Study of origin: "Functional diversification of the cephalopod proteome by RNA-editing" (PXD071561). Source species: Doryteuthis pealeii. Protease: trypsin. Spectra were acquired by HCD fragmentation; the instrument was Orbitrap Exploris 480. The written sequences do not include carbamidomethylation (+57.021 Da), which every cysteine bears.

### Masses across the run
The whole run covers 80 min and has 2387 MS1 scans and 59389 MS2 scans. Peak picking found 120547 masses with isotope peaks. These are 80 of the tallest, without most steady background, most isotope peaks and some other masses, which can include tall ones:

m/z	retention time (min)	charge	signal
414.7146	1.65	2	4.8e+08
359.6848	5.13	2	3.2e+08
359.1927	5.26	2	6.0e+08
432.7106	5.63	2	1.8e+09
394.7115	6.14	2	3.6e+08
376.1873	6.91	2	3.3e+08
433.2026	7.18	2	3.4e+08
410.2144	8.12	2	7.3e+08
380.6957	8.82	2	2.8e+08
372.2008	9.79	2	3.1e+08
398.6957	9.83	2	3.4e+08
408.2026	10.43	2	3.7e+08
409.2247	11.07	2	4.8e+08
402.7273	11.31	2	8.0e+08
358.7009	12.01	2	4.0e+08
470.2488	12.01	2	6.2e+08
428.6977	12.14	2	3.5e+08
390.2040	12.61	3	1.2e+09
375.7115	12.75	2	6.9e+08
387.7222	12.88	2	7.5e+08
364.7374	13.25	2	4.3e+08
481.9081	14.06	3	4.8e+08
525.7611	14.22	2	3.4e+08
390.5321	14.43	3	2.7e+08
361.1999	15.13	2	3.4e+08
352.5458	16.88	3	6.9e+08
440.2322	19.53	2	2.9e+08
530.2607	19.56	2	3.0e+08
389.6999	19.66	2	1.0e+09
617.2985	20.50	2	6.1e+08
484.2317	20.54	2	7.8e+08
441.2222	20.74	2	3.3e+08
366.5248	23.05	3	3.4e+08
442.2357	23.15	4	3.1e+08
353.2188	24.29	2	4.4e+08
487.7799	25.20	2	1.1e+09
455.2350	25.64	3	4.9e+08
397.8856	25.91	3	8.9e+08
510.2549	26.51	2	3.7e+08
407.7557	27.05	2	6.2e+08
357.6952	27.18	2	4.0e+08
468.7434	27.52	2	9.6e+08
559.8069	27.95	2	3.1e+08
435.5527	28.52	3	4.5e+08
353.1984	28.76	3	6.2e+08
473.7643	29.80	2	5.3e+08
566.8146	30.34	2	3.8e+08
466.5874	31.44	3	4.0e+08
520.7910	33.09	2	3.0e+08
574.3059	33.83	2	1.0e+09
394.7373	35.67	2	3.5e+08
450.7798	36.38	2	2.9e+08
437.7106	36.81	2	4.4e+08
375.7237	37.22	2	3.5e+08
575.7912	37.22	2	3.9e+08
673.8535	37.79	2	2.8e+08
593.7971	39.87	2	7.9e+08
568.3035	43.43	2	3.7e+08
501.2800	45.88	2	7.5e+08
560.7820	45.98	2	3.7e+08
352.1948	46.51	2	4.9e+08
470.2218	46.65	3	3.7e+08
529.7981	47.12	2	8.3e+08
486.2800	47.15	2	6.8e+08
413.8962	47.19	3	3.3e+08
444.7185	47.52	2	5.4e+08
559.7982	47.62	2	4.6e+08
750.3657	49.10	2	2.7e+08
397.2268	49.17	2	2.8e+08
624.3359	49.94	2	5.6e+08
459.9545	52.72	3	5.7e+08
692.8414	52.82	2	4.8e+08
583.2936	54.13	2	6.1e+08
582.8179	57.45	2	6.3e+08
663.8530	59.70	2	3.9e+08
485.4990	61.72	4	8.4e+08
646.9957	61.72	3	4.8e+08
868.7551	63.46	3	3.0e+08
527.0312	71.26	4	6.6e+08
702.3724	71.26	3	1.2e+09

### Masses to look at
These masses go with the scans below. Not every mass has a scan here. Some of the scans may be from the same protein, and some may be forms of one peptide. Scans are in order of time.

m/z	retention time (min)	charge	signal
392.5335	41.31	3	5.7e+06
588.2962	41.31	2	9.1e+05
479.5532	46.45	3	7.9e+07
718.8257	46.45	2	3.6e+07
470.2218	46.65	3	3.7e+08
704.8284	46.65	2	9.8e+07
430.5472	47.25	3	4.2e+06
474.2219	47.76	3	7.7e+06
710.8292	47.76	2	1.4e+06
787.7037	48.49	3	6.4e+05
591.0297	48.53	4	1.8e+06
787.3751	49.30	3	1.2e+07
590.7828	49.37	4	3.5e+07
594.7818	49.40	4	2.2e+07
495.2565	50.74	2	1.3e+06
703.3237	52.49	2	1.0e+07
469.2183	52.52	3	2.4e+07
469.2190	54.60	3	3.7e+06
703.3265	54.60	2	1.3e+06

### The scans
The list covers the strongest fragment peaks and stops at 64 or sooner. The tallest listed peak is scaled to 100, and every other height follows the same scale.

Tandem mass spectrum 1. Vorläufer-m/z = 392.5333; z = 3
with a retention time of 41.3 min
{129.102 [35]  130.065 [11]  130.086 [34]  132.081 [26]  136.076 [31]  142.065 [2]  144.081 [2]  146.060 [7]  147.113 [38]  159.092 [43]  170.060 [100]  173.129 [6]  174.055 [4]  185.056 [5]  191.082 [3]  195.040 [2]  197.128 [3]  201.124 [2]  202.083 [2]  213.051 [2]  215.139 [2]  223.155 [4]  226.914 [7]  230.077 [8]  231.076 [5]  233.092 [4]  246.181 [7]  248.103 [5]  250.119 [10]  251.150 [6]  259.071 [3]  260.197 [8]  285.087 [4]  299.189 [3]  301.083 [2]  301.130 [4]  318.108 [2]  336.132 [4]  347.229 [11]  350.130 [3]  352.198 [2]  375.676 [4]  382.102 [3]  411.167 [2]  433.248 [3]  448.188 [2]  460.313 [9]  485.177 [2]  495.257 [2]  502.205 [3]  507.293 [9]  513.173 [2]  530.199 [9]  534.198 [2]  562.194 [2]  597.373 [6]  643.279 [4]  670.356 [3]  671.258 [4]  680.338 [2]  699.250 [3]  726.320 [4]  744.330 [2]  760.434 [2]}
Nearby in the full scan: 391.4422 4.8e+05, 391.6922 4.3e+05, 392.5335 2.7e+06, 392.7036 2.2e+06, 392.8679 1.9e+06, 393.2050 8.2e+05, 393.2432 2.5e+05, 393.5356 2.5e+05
Ion assignments: 129.102 -> y1-H2O, 130.086 -> y1-NH3, 136.076 -> Y immonium, 147.113 -> y1, 159.092 -> W immonium, 246.181 -> y2, 299.189 -> y5++, 347.229 -> y3, 350.130 -> b5-NH3++, 352.198 -> internal-HIT, 460.313 -> y4, 495.257 -> y8++, 530.199 -> internal-DNYH, 562.194 -> b4-NH3, 597.373 -> y5, 699.250 -> b5-NH3, 760.434 -> y6
Peptide: WDNYHITVK
Certainty: 99%
From: Na+/K+ ATPase beta subunit (A4LAB0, Doryteuthis pealeii)

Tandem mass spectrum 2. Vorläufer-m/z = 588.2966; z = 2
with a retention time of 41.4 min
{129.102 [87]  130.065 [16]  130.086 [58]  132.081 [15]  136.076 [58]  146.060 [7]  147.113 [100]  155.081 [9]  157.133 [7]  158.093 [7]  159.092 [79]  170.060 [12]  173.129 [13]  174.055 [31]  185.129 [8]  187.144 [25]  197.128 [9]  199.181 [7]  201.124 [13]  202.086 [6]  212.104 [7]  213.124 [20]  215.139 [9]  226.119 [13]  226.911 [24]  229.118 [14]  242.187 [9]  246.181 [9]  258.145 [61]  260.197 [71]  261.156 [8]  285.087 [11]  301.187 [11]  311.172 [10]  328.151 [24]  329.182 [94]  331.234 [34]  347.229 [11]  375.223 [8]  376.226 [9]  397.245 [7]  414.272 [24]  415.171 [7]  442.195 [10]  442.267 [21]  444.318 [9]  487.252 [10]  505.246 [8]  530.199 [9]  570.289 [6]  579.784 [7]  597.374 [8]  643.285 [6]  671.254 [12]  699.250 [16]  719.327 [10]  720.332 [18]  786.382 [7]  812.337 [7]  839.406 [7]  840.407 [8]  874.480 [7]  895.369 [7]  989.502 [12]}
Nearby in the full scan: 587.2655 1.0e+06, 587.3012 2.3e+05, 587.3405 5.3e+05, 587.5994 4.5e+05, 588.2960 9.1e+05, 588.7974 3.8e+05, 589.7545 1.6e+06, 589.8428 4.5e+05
Same neutral mass as scan 1, at another charge and at about the same time. The peaks in common include scan 1's y1, y2, y3 and y5.
Ion assignments: 129.102 -> y1-H2O, 130.086 -> y1-NH3, 136.076 -> Y immonium, 147.113 -> y1, 159.092 -> W immonium, 246.181 -> y2, 347.229 -> y3, 415.171 -> internal-NYH, 530.199 -> internal-DNYH, 579.784 -> parent-NH3++, 597.374 -> y5, 699.250 -> b5-NH3, 812.337 -> b6-NH3, 874.480 -> y7, 989.502 -> y8
Peptide: WDNYHITVK
Certainty: 99%
From: Na+/K+ ATPase beta subunit (A4LAB0, Doryteuthis pealeii)

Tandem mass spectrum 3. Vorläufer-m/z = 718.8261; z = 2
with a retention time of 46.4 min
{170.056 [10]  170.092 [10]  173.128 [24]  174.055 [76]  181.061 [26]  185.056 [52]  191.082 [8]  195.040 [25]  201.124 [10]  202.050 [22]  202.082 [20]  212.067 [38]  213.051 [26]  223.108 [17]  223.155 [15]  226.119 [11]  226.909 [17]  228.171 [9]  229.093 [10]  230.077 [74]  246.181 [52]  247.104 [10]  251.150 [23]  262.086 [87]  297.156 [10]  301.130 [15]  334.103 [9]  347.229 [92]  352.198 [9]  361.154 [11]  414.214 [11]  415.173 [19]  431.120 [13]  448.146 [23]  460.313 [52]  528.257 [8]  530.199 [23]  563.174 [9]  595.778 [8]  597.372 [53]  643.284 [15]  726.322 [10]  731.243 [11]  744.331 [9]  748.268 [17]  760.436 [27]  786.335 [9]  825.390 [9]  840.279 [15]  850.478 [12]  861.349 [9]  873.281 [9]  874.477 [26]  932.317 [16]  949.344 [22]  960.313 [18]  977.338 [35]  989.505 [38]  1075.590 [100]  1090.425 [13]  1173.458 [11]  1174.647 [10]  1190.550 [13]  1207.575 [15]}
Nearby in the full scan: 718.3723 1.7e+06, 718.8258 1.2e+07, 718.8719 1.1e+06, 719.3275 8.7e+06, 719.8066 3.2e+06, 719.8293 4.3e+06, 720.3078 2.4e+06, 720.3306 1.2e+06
Compared with scan 2, this peptide measures about 261.06 Da heavier. Shared peaks include scan 2's y2, y3, y5, y7 and y8.
Ion assignments: 173.128 -> internal-TV-CO, 201.124 -> internal-TV, 202.082 -> a2, 212.067 -> b2-H2O, 213.051 -> b2-NH3, 223.155 -> internal-HI-CO, 228.171 -> y2-H2O, 230.077 -> b2, 246.181 -> y2, 251.150 -> internal-HI, 301.130 -> internal-YH, 334.103 -> internal-W[Dioxidation]D, 347.229 -> y3, 352.198 -> internal-HIT, 414.214 -> internal-YHI, 415.173 -> internal-NYH, 431.120 -> b3-NH3, 448.146 -> b3, 460.313 -> y4, 528.257 -> internal-NYHI, 530.199 -> internal-DNYH, 563.174 -> b4, 595.778 -> y9-NH3++, 597.372 -> y5, 760.436 -> y6, 840.279 -> b6, 874.477 -> y7, 949.344 -> a7, 960.313 -> b7-NH3, 977.338 -> b7, 989.505 -> y8, 1090.425 -> b8, 1173.458 -> b9-H2O, 1190.550 -> y9-NH3, 1207.575 -> y9
Peptide: DNW[Dioxidation]DNYHITVK
Certainty: 90%
From: Na+/K+ ATPase beta subunit (A4LAB0, Doryteuthis pealeii)

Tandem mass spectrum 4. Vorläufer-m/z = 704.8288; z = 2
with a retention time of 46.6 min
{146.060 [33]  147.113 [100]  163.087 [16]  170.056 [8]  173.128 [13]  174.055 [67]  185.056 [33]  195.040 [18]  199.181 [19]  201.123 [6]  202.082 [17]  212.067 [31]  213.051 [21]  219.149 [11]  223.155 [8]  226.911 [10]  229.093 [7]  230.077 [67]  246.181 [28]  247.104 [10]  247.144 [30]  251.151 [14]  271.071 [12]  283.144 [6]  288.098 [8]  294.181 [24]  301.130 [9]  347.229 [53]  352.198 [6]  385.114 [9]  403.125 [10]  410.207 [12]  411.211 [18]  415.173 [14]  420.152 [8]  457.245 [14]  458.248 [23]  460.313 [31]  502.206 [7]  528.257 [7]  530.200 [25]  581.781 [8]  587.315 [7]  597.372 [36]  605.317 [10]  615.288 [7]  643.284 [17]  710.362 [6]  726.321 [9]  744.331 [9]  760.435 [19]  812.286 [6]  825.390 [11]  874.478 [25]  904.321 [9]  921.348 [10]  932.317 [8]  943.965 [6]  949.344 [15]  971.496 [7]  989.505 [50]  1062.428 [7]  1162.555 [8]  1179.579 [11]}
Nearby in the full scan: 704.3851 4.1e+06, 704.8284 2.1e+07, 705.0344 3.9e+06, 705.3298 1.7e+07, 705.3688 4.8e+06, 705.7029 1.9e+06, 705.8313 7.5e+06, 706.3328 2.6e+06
Relative to scan 3, this peptide measures about 27.99 Da lighter. Shared peaks include that scan's b2, y2, y3, y4, y5, y6, y7 and y8. Moved by the same mass: scan 3's b3 to 420.152, b6 to 812.286, b7 to 949.344, b8 to 1062.428, y9 to 1179.579.
Ion assignments: 147.113 -> y1, 173.128 -> internal-TV-CO, 201.123 -> internal-TV, 202.082 -> a2, 212.067 -> b2-H2O, 213.051 -> b2-NH3, 223.155 -> internal-HI-CO, 230.077 -> b2, 246.181 -> y2, 251.151 -> internal-HI, 301.130 -> internal-YH, 347.229 -> y3, 352.198 -> internal-HIT, 403.125 -> b3-NH3, 415.173 -> internal-NYH, 420.152 -> b3, 460.313 -> y4, 528.257 -> internal-NYHI, 530.200 -> internal-DNYH, 581.781 -> y9-NH3++, 597.372 -> y5, 760.435 -> y6, 812.286 -> b6, 874.478 -> y7, 921.348 -> a7, 932.317 -> b7-NH3, 949.344 -> b7, 971.496 -> y8-H2O, 989.505 -> y8, 1062.428 -> b8, 1162.555 -> y9-NH3, 1179.579 -> y9
Peptide: DNW[Trp->Kynurenin]DNYHITVK
Certainty: 90%
From: Na+/K+ ATPase beta subunit (A4LAB0, Doryteuthis pealeii)

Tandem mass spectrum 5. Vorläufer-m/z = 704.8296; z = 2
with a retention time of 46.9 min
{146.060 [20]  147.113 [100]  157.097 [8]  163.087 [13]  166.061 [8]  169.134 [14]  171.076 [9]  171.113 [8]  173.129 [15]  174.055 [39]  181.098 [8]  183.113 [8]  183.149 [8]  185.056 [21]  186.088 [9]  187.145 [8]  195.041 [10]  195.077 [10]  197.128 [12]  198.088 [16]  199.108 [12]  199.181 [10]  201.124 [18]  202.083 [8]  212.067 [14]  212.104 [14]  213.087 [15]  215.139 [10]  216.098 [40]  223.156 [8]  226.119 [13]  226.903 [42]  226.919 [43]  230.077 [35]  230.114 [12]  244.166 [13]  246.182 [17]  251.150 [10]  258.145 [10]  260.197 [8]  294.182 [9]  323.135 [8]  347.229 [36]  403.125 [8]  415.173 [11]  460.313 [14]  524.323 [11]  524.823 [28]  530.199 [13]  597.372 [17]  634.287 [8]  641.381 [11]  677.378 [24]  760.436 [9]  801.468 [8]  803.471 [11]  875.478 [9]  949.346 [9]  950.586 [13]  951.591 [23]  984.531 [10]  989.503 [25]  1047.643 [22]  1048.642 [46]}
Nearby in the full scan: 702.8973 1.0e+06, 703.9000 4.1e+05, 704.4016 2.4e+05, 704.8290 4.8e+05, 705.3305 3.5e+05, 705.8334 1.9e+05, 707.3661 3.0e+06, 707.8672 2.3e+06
Same precursor as scan 4 and at about the same time. The peaks in common include that scan's b7, y1, y2, y3, y4, y5, y6 and y8.
Ion assignments: 147.113 -> y1, 202.083 -> a2, 212.067 -> b2-H2O, 230.077 -> b2, 246.182 -> y2, 347.229 -> y3, 403.125 -> b3-NH3, 415.173 -> internal-NYH, 460.313 -> y4, 530.199 -> internal-DNYH, 597.372 -> y5, 760.436 -> y6, 949.346 -> b7, 989.503 -> y8
Peptide: DNW[Trp->Kynurenin]DNYHITVK
Certainty: 90%
From: Na+/K+ ATPase beta subunit (A4LAB0, Doryteuthis pealeii)

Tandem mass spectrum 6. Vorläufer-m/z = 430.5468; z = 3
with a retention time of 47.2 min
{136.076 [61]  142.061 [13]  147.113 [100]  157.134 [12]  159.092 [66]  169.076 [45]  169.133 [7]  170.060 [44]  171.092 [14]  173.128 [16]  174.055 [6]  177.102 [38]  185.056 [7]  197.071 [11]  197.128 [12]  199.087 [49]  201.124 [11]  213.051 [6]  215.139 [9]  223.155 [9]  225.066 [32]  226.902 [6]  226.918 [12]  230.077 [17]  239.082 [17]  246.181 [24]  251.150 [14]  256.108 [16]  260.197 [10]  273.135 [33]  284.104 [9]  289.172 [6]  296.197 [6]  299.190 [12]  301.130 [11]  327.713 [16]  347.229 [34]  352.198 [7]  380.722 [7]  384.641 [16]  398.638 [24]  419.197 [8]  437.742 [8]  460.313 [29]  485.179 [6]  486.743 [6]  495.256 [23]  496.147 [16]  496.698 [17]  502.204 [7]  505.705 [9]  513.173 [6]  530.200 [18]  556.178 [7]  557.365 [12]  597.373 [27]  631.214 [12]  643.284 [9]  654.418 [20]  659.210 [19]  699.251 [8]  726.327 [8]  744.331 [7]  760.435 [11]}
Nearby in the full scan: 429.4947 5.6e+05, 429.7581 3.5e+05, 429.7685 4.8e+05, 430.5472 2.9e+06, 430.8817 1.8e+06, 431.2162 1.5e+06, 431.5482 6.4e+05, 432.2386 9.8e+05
Compared with scan 2, this peptide measures about 114.04 Da heavier. The peaks in common include scan 2's y1, y2, y3 and y5.
Ion assignments: 136.076 -> Y immonium, 147.113 -> y1, 159.092 -> W immonium, 173.128 -> internal-TV-CO, 197.128 -> internal-IT-H2O, 201.124 -> internal-TV, 215.139 -> internal-IT, 223.155 -> internal-HI-CO, 230.077 -> internal-DN, 246.181 -> y2, 251.150 -> internal-HI, 273.135 -> a2, 284.104 -> b2-NH3, 299.190 -> y5++, 301.130 -> b2, 347.229 -> y3, 352.198 -> internal-HIT, 380.722 -> y6++, 437.742 -> y7++, 460.313 -> y4, 486.743 -> y8-NH3++, 495.256 -> y8++, 502.204 -> a4, 513.173 -> b4-NH3, 530.200 -> b4, 597.373 -> y5, 760.435 -> y6
Peptide: NWDNYHITVK
Certainty: 99%
From: Na+/K+ ATPase beta subunit (A4LAB0, Doryteuthis pealeii)

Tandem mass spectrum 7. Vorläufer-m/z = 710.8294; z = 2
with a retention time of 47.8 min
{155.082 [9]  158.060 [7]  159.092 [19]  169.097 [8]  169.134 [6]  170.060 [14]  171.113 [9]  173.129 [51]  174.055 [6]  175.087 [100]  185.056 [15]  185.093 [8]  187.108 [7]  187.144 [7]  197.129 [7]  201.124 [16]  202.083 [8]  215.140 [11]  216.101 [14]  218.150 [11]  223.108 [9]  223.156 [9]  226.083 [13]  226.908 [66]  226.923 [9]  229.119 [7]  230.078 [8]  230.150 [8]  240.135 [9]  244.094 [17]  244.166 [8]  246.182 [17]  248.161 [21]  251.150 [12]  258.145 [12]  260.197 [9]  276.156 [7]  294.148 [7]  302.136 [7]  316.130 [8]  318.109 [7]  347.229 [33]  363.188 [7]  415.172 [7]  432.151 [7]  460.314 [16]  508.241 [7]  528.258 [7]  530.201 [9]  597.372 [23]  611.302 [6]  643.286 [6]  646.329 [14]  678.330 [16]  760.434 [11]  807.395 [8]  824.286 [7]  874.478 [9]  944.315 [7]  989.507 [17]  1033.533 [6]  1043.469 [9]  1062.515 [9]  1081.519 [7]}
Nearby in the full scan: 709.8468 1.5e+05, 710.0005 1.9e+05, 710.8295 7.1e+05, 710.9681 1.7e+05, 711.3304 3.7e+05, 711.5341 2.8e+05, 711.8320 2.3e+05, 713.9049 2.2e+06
Compared with scan 5, the neutral mass is about 12.00 Da heavier. The peaks in common include that scan's b2, y2, y3, y4, y5, y6 and y8.
Ion assignments: 159.092 -> W immonium, 202.083 -> a2, 230.078 -> b2, 246.182 -> y2, 347.229 -> y3, 415.172 -> internal-NYH, 432.151 -> b3, 460.314 -> y4, 528.258 -> internal-NYHI, 530.201 -> internal-DNYH, 597.372 -> y5, 760.434 -> y6, 824.286 -> b6, 874.478 -> y7, 944.315 -> b7-NH3, 989.507 -> y8
Peptide: DNW[Oxidation]DNYHITVK
Certainty: 90%
From: Na+/K+ ATPase beta subunit (A4LAB0, Doryteuthis pealeii)

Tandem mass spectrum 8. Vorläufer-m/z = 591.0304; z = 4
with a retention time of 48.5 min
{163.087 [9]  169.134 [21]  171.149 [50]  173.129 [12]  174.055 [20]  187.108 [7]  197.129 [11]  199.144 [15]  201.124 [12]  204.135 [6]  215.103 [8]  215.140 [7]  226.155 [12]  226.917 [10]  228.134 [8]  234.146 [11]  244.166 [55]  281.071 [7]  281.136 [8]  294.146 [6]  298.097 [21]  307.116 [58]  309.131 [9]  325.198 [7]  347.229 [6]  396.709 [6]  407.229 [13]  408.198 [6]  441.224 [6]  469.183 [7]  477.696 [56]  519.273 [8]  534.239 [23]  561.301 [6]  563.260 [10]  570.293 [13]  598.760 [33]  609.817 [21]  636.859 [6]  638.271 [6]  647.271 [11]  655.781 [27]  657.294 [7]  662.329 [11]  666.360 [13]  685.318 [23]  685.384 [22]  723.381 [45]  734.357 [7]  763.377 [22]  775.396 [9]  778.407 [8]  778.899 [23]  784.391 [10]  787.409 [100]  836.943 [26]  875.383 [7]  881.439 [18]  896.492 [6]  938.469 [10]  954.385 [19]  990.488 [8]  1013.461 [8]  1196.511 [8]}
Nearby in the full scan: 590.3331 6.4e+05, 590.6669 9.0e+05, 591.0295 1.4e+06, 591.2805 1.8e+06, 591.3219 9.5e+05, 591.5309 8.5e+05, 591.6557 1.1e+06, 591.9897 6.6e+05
Ion assignments: 226.155 -> y2-H2O, 244.166 -> y2, 298.097 -> b2, 407.229 -> y3, 441.224 -> y7++, 469.183 -> b8-NH3++, 477.696 -> b8++, 534.239 -> b9++, 570.293 -> y4, 598.760 -> b10++, 647.271 -> b11-NH3++, 655.781 -> b11++, 685.318 -> y5, 734.357 -> y19+++, 784.391 -> y6, 881.439 -> y7, 938.469 -> y8, 954.385 -> b8, 1196.511 -> b10
Peptide: CHGERQADIENLGPVN[Deamidated]YYPK
Certainty: 99%
From: Na+/K+ ATPase beta subunit (A4LAB0, Doryteuthis pealeii)

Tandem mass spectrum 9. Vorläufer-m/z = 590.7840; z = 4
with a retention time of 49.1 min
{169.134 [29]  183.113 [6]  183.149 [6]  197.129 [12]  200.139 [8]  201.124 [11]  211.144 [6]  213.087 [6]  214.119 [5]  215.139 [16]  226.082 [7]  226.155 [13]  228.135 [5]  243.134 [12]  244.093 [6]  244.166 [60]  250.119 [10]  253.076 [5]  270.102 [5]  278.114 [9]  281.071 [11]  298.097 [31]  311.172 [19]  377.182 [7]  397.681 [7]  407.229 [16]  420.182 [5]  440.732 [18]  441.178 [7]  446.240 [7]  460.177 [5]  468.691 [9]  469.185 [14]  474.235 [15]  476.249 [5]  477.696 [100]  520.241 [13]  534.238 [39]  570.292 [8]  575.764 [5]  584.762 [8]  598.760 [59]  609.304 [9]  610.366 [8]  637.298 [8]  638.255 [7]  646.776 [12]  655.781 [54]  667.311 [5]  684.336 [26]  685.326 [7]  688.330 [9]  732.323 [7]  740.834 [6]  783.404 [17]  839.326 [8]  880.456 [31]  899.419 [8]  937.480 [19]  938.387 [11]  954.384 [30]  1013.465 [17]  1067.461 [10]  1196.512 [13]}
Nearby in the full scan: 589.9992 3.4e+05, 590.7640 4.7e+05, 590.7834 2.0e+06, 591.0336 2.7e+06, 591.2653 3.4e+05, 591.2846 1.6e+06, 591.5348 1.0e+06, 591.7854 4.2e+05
Against scan 8, this peptide measures about 0.99 Da lighter. Shared peaks include scan 8's b8++, b9++, b10, b10++, b11++, y2, y3 and y4. Shifted by that mass, divided by the ion's charge: that scan's y5 to 684.336, y6 to 783.404, y7 to 880.456, y7++ to 440.732, y8 to 937.480.
Ion assignments: 169.134 -> internal-PV-CO, 197.129 -> internal-PV, 200.139 -> internal-NL-CO, 214.119 -> internal-VN, 215.139 -> internal-IE-CO, 226.082 -> internal-EN-H2O, 226.155 -> y2-H2O, 228.135 -> internal-NL, 243.134 -> internal-IE, 244.093 -> internal-EN, 244.166 -> y2, 250.119 -> internal-NY-CO, 270.102 -> a2, 278.114 -> internal-NY, 298.097 -> b2, 311.172 -> internal-PVN, 377.182 -> internal-VNY, 407.229 -> y3, 420.182 -> b7++, 440.732 -> y7++, 441.178 -> internal-NYY, 468.691 -> b8-H2O++, 469.185 -> b8-NH3++, 474.235 -> internal-PVNY, 477.696 -> b8++, 534.238 -> b9++, 570.292 -> y4, 598.760 -> b10++, 637.298 -> internal-PVNYY, 646.776 -> b11-H2O++, 655.781 -> b11++, 667.311 -> y5-NH3, 684.336 -> y5, 732.323 -> b13-NH3++, 740.834 -> b13++, 783.404 -> y6, 880.456 -> y7, 937.480 -> y8, 954.384 -> b8, 1067.461 -> b9, 1196.512 -> b10
Peptide: CHGERQADIENLGPVNYYPK
Certainty: 99%
From: Na+/K+ ATPase beta subunit (A4LAB0, Doryteuthis pealeii)

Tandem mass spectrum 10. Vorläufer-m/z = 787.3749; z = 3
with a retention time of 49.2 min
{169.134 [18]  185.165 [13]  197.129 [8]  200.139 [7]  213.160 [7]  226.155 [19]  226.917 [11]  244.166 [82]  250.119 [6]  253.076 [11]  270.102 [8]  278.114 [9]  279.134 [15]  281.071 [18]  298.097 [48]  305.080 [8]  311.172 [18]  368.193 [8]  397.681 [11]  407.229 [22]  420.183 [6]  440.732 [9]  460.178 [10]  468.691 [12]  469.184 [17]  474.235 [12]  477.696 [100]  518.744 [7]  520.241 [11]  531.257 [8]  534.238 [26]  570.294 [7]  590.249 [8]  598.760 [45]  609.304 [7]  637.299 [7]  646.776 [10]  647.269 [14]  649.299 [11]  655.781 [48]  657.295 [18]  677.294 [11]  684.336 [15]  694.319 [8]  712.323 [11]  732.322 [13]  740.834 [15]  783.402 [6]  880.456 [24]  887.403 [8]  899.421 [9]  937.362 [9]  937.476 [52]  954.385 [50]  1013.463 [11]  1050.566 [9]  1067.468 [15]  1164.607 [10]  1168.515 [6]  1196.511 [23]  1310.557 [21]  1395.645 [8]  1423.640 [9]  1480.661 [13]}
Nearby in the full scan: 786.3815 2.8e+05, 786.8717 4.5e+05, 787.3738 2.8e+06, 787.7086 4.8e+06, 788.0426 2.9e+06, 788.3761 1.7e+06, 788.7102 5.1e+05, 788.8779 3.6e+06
Same neutral mass as scan 9, at another charge and at about the same time. Shared peaks include that scan's y2, y3, y4, y5, y6, y7, y7++ and y8.
Ion assignments: 169.134 -> internal-PV-CO, 197.129 -> internal-PV, 226.155 -> y2-H2O, 244.166 -> y2, 250.119 -> internal-NY-CO, 270.102 -> a2, 278.114 -> internal-NY, 298.097 -> b2, 311.172 -> internal-PVN, 368.193 -> internal-GPVN, 407.229 -> y3, 420.183 -> b7++, 440.732 -> y7++, 468.691 -> b8-H2O++, 469.184 -> b8-NH3++, 474.235 -> internal-PVNY, 477.696 -> b8++, 534.238 -> b9++, 570.294 -> y4, 590.249 -> b10-NH3++, 598.760 -> b10++, 637.299 -> internal-PVNYY, 646.776 -> b11-H2O++, 647.269 -> b11-NH3++, 655.781 -> b11++, 684.336 -> y5, 712.323 -> b12++, 732.322 -> b13-NH3++, 740.834 -> b13++, 783.402 -> y6, 880.456 -> y7, 887.403 -> b16-NH3++, 937.362 -> b8-NH3, 937.476 -> y8, 954.385 -> b8, 1050.566 -> y9, 1067.468 -> b9, 1164.607 -> y10, 1168.515 -> a10, 1196.511 -> b10, 1310.557 -> b11, 1395.645 -> a12, 1423.640 -> b12, 1480.661 -> b13
Peptide: CHGERQADIENLGPVNYYPK
Certainty: 99%
From: Na+/K+ ATPase beta subunit (A4LAB0, Doryteuthis pealeii)

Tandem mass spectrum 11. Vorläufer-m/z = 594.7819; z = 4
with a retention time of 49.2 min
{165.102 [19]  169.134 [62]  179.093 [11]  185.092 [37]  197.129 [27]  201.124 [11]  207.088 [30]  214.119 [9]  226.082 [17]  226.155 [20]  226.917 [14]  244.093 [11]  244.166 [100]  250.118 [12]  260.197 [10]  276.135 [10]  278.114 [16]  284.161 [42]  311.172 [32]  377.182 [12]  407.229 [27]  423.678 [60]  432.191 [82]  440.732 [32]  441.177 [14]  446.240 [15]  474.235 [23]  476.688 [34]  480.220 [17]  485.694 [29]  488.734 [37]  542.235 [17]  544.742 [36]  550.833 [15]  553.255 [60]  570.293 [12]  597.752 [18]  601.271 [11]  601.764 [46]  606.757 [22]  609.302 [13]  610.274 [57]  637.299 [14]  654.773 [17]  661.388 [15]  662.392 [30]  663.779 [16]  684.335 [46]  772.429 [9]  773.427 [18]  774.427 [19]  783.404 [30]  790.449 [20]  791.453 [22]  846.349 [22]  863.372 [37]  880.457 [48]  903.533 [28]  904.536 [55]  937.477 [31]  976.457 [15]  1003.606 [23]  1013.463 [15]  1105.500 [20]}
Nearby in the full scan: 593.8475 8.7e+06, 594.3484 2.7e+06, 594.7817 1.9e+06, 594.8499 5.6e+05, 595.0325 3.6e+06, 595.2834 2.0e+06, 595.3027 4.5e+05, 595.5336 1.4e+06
Against scan 9, the neutral mass is about 15.99 Da heavier. Recurring here: that scan's y2, y3, y4, y5, y6, y7, y7++ and y8. Moved by the same mass, divided by the ion's charge: that scan's b8++ to 485.694, b9++ to 542.235, b10++ to 606.757, b11++ to 663.779.
Ion assignments: 226.155 -> y2-H2O, 244.166 -> y2, 311.172 -> internal-PVN, 377.182 -> internal-VNY, 407.229 -> y3, 440.732 -> y7++, 441.177 -> internal-NYY, 474.235 -> internal-PVNY, 476.688 -> b8-H2O++, 485.694 -> b8++, 542.235 -> b9++, 570.293 -> y4, 597.752 -> b10-H2O++, 606.757 -> b10++, 637.299 -> internal-PVNYY, 654.773 -> b11-H2O++, 663.779 -> b11++, 684.335 -> y5, 783.404 -> y6, 880.457 -> y7, 937.477 -> y8
Peptide: CH[Oxidation]GERQADIENLGPVNYYPK
Certainty: 65%
From: Na+/K+ ATPase beta subunit (A4LAB0, Doryteuthis pealeii), if the peptide is right

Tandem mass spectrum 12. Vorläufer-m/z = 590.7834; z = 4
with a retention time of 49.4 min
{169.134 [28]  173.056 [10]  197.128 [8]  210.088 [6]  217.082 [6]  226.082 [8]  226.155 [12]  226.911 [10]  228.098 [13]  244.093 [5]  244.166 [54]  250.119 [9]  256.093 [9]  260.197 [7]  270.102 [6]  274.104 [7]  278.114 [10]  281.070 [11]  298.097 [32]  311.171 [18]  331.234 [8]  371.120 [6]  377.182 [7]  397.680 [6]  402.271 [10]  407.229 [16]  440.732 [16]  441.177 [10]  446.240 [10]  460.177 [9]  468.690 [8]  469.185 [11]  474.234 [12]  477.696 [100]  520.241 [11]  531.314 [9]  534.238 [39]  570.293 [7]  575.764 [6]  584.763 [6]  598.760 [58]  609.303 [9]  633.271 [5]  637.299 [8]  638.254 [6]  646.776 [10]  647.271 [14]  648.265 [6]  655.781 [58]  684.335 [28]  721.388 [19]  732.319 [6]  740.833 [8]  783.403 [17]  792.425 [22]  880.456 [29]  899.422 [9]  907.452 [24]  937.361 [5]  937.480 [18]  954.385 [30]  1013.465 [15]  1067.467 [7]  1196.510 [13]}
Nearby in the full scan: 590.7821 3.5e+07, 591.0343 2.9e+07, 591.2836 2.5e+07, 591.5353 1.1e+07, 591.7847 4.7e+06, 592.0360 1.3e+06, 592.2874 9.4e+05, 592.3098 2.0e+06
Same neutral mass as scan 10, in a different charge state and at about the same time. Shared peaks include that scan's y2, y3, y4, y5, y6, y7, y7++ and y8.
Ion assignments: 169.134 -> internal-PV-CO, 197.128 -> internal-PV, 226.082 -> internal-EN-H2O, 226.155 -> y2-H2O, 244.093 -> internal-EN, 244.166 -> y2, 250.119 -> internal-NY-CO, 270.102 -> a2, 278.114 -> internal-NY, 298.097 -> b2, 311.171 -> internal-PVN, 377.182 -> internal-VNY, 407.229 -> y3, 440.732 -> y7++, 441.177 -> internal-NYY, 468.690 -> b8-H2O++, 469.185 -> b8-NH3++, 474.234 -> internal-PVNY, 477.696 -> b8++, 534.238 -> b9++, 570.293 -> y4, 598.760 -> b10++, 637.299 -> internal-PVNYY, 646.776 -> b11-H2O++, 647.271 -> b11-NH3++, 655.781 -> b11++, 684.335 -> y5, 732.319 -> b13-NH3++, 740.833 -> b13++, 783.403 -> y6, 880.456 -> y7, 937.361 -> b8-NH3, 937.480 -> y8, 954.385 -> b8, 1067.467 -> b9, 1196.510 -> b10
Peptide: CHGERQADIENLGPVNYYPK
Certainty: 99%
From: Na+/K+ ATPase beta subunit (A4LAB0, Doryteuthis pealeii)

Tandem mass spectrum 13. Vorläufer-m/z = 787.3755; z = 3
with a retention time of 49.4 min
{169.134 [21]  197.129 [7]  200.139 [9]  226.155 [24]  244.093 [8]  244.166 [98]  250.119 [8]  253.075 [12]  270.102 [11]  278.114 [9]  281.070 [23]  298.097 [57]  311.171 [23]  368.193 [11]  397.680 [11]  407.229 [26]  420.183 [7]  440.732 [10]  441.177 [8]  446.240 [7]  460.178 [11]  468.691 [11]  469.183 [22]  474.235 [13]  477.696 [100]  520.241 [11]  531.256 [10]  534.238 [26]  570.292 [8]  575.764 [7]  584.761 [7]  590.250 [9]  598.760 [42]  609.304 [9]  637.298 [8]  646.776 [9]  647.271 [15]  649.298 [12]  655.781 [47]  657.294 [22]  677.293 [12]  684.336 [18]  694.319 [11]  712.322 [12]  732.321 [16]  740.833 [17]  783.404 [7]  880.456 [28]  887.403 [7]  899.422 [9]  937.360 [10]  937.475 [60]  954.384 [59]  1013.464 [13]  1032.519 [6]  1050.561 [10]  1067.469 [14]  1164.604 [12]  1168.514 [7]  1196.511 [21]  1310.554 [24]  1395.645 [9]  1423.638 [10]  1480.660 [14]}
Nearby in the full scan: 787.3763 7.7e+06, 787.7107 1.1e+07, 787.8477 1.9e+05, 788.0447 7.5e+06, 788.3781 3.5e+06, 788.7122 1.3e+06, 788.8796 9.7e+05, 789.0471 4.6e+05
Same neutral mass as scan 12, in a different charge state and at about the same time. The peaks in common include that scan's y2, y3, y4, y5, y6, y7, y7++ and y8.
Ion assignments: 169.134 -> internal-PV-CO, 197.129 -> internal-PV, 226.155 -> y2-H2O, 244.093 -> internal-EN, 244.166 -> y2, 250.119 -> internal-NY-CO, 270.102 -> a2, 278.114 -> internal-NY, 298.097 -> b2, 311.171 -> internal-PVN, 368.193 -> internal-GPVN, 407.229 -> y3, 420.183 -> b7++, 440.732 -> y7++, 441.177 -> internal-NYY, 468.691 -> b8-H2O++, 469.183 -> b8-NH3++, 474.235 -> internal-PVNY, 477.696 -> b8++, 534.238 -> b9++, 570.292 -> y4, 590.250 -> b10-NH3++, 598.760 -> b10++, 637.298 -> internal-PVNYY, 646.776 -> b11-H2O++, 647.271 -> b11-NH3++, 655.781 -> b11++, 684.336 -> y5, 712.322 -> b12++, 732.321 -> b13-NH3++, 740.833 -> b13++, 783.404 -> y6, 880.456 -> y7, 887.403 -> b16-NH3++, 937.360 -> b8-NH3, 937.475 -> y8, 954.384 -> b8, 1050.561 -> y9, 1067.469 -> b9, 1164.604 -> y10, 1168.514 -> a10, 1196.511 -> b10, 1310.554 -> b11, 1395.645 -> a12, 1423.638 -> b12, 1480.660 -> b13
Peptide: CHGERQADIENLGPVNYYPK
Certainty: 99%
From: Na+/K+ ATPase beta subunit (A4LAB0, Doryteuthis pealeii)

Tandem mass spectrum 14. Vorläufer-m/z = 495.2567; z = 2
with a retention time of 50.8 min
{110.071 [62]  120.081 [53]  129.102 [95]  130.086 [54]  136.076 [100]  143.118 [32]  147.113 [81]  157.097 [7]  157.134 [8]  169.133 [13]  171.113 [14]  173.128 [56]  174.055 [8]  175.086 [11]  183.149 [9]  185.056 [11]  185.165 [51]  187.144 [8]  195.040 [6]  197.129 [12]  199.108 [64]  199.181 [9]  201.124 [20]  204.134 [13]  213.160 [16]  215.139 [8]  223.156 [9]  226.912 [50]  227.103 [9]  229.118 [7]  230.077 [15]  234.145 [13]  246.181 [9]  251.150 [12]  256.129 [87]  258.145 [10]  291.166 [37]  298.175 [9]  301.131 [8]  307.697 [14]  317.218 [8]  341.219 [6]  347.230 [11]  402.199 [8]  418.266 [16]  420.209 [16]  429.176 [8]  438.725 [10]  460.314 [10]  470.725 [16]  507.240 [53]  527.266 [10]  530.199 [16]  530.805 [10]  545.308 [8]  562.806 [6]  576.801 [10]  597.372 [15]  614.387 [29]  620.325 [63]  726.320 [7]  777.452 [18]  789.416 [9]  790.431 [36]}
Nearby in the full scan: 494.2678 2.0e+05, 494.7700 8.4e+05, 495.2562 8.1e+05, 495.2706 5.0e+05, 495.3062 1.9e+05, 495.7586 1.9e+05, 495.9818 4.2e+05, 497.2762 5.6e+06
Against scan 1, this peptide measures about 186.08 Da lighter. The peaks in common include that scan's y1, y2, y3, y4 and y5.
Ion assignments: 110.071 -> H immonium, 129.102 -> y1-H2O, 130.086 -> y1-NH3, 136.076 -> Y immonium, 147.113 -> y1, 230.077 -> b2, 246.181 -> y2, 347.230 -> y3, 460.314 -> y4, 530.199 -> b4, 597.372 -> y5, 726.320 -> b6-H2O
Peptide: DNYHITVK
Certainty: 99%
From: Na+/K+ ATPase beta subunit (A4LAB0, Doryteuthis pealeii)

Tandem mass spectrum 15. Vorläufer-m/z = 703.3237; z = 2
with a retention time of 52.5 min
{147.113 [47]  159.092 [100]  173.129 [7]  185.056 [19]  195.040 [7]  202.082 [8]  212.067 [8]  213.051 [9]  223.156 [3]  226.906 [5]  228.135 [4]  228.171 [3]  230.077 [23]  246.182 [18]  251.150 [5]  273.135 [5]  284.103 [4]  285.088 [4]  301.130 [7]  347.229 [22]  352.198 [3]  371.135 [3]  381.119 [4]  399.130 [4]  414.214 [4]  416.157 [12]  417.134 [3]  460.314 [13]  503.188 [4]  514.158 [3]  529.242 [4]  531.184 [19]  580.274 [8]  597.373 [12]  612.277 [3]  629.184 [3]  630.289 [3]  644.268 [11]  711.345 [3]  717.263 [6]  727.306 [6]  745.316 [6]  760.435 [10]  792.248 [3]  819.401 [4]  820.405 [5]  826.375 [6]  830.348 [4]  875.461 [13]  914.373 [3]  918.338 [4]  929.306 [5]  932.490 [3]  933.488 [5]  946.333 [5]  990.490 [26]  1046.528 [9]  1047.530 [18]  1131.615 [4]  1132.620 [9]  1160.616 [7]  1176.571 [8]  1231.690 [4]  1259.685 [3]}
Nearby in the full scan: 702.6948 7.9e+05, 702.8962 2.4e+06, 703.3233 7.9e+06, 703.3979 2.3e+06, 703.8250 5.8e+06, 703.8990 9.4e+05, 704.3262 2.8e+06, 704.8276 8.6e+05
Against scan 4, the neutral mass is about 3.01 Da lighter. The peaks in common include scan 4's b2, y1, y2, y3, y4, y5 and y6. Shifted by that mass: that scan's b7 to 946.333, y9 to 1176.571.
Ion assignments: 147.113 -> y1, 159.092 -> W immonium, 202.082 -> a2, 212.067 -> b2-H2O, 213.051 -> b2-NH3, 223.156 -> internal-HI-CO, 228.171 -> y2-H2O, 230.077 -> b2, 246.182 -> y2, 251.150 -> internal-HI, 273.135 -> internal-NW-CO, 301.130 -> internal-NW, 347.229 -> y3, 352.198 -> internal-HIT, 399.130 -> b3-NH3, 414.214 -> internal-YHI, 416.157 -> b3, 460.314 -> y4, 503.188 -> a4, 514.158 -> b4-NH3, 529.242 -> internal-N[Deamidated]YHI, 531.184 -> b4, 580.274 -> y9-NH3++, 597.373 -> y5, 629.184 -> b5-NH3, 760.435 -> y6, 792.248 -> b6-NH3, 875.461 -> y7, 918.338 -> a7, 929.306 -> b7-NH3, 946.333 -> b7, 990.490 -> y8, 1176.571 -> y9
Peptide: DNWDN[Deamidated]YHITVK
Certainty: 99%
From: Na+/K+ ATPase beta subunit (A4LAB0, Doryteuthis pealeii)

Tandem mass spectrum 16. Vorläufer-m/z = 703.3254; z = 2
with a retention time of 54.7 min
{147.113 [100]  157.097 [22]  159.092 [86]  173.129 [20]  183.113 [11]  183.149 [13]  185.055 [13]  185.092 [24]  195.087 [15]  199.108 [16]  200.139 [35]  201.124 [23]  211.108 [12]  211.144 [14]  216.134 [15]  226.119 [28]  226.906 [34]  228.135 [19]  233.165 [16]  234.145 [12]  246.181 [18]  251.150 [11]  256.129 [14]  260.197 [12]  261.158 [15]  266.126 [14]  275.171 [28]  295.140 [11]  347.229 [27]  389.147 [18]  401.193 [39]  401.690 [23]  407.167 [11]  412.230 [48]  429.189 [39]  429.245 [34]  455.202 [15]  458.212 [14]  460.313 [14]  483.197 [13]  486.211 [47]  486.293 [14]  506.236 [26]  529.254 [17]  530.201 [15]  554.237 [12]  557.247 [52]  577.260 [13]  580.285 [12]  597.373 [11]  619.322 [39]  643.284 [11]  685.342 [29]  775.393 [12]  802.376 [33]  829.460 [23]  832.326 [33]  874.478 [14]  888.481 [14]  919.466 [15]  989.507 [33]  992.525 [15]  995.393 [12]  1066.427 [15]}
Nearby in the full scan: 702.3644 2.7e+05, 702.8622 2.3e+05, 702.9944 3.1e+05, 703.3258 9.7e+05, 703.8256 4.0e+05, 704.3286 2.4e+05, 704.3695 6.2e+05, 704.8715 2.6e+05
The same precursor as scan 15, but 2 min later. A modification may sit on another residue here, which would move the fragments between the two sites. The peaks in common include scan 15's y1, y2, y3, y4 and y5.
Ion assignments: 147.113 -> y1, 159.092 -> W immonium, 246.181 -> y2, 347.229 -> y3, 389.147 -> a3, 460.313 -> y4, 530.201 -> internal-DNYH, 597.373 -> y5, 874.478 -> y7, 989.507 -> y8
Peptide: DN[Deamidated]WDNYHITVK
Certainty: 95%
From: Na+/K+ ATPase beta subunit (A4LAB0, Doryteuthis pealeii)

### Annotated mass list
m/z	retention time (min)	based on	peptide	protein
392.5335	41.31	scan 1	WDNYHITVK	Na+/K+ ATPase beta subunit (A4LAB0)
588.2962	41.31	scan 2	WDNYHITVK	Na+/K+ ATPase beta subunit (A4LAB0)
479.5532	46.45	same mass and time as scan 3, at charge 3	DNW[Dioxidation]DNYHITVK	Na+/K+ ATPase beta subunit (A4LAB0)
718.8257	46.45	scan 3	DNW[Dioxidation]DNYHITVK	Na+/K+ ATPase beta subunit (A4LAB0)
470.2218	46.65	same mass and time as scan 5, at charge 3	DNW[Trp->Kynurenin]DNYHITVK	Na+/K+ ATPase beta subunit (A4LAB0)
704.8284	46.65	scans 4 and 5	DNW[Trp->Kynurenin]DNYHITVK	Na+/K+ ATPase beta subunit (A4LAB0)
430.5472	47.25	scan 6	NWDNYHITVK	Na+/K+ ATPase beta subunit (A4LAB0)
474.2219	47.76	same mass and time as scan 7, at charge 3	DNW[Oxidation]DNYHITVK	Na+/K+ ATPase beta subunit (A4LAB0)
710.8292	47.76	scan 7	DNW[Oxidation]DNYHITVK	Na+/K+ ATPase beta subunit (A4LAB0)
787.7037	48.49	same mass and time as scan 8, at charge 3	CHGERQADIENLGPVN[Deamidated]YYPK	Na+/K+ ATPase beta subunit (A4LAB0)
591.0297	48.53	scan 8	CHGERQADIENLGPVN[Deamidated]YYPK	Na+/K+ ATPase beta subunit (A4LAB0)
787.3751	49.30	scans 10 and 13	CHGERQADIENLGPVNYYPK	Na+/K+ ATPase beta subunit (A4LAB0)
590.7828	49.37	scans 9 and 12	CHGERQADIENLGPVNYYPK	Na+/K+ ATPase beta subunit (A4LAB0)
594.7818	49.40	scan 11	CH[Oxidation]GERQADIENLGPVNYYPK (uncertain)	Na+/K+ ATPase beta subunit (A4LAB0), if the peptide is right
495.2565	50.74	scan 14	DNYHITVK	Na+/K+ ATPase beta subunit (A4LAB0)
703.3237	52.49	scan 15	DNWDN[Deamidated]YHITVK	Na+/K+ ATPase beta subunit (A4LAB0)
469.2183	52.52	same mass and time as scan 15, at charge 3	DNWDN[Deamidated]YHITVK	Na+/K+ ATPase beta subunit (A4LAB0)
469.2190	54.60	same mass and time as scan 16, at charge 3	DN[Deamidated]WDNYHITVK	Na+/K+ ATPase beta subunit (A4LAB0)
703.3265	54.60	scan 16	DN[Deamidated]WDNYHITVK	Na+/K+ ATPase beta subunit (A4LAB0)

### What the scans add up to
- Scans 1, 2, 3, 4, 5, 6, 7, 8, 9, 10, 12, 13, 14, 15 and 16: 5 peptides of Na+/K+ ATPase beta subunit (A4LAB0, Doryteuthis pealeii). These scans cover residues 208-238 of its 301 residues. Scan 11 may belong here too.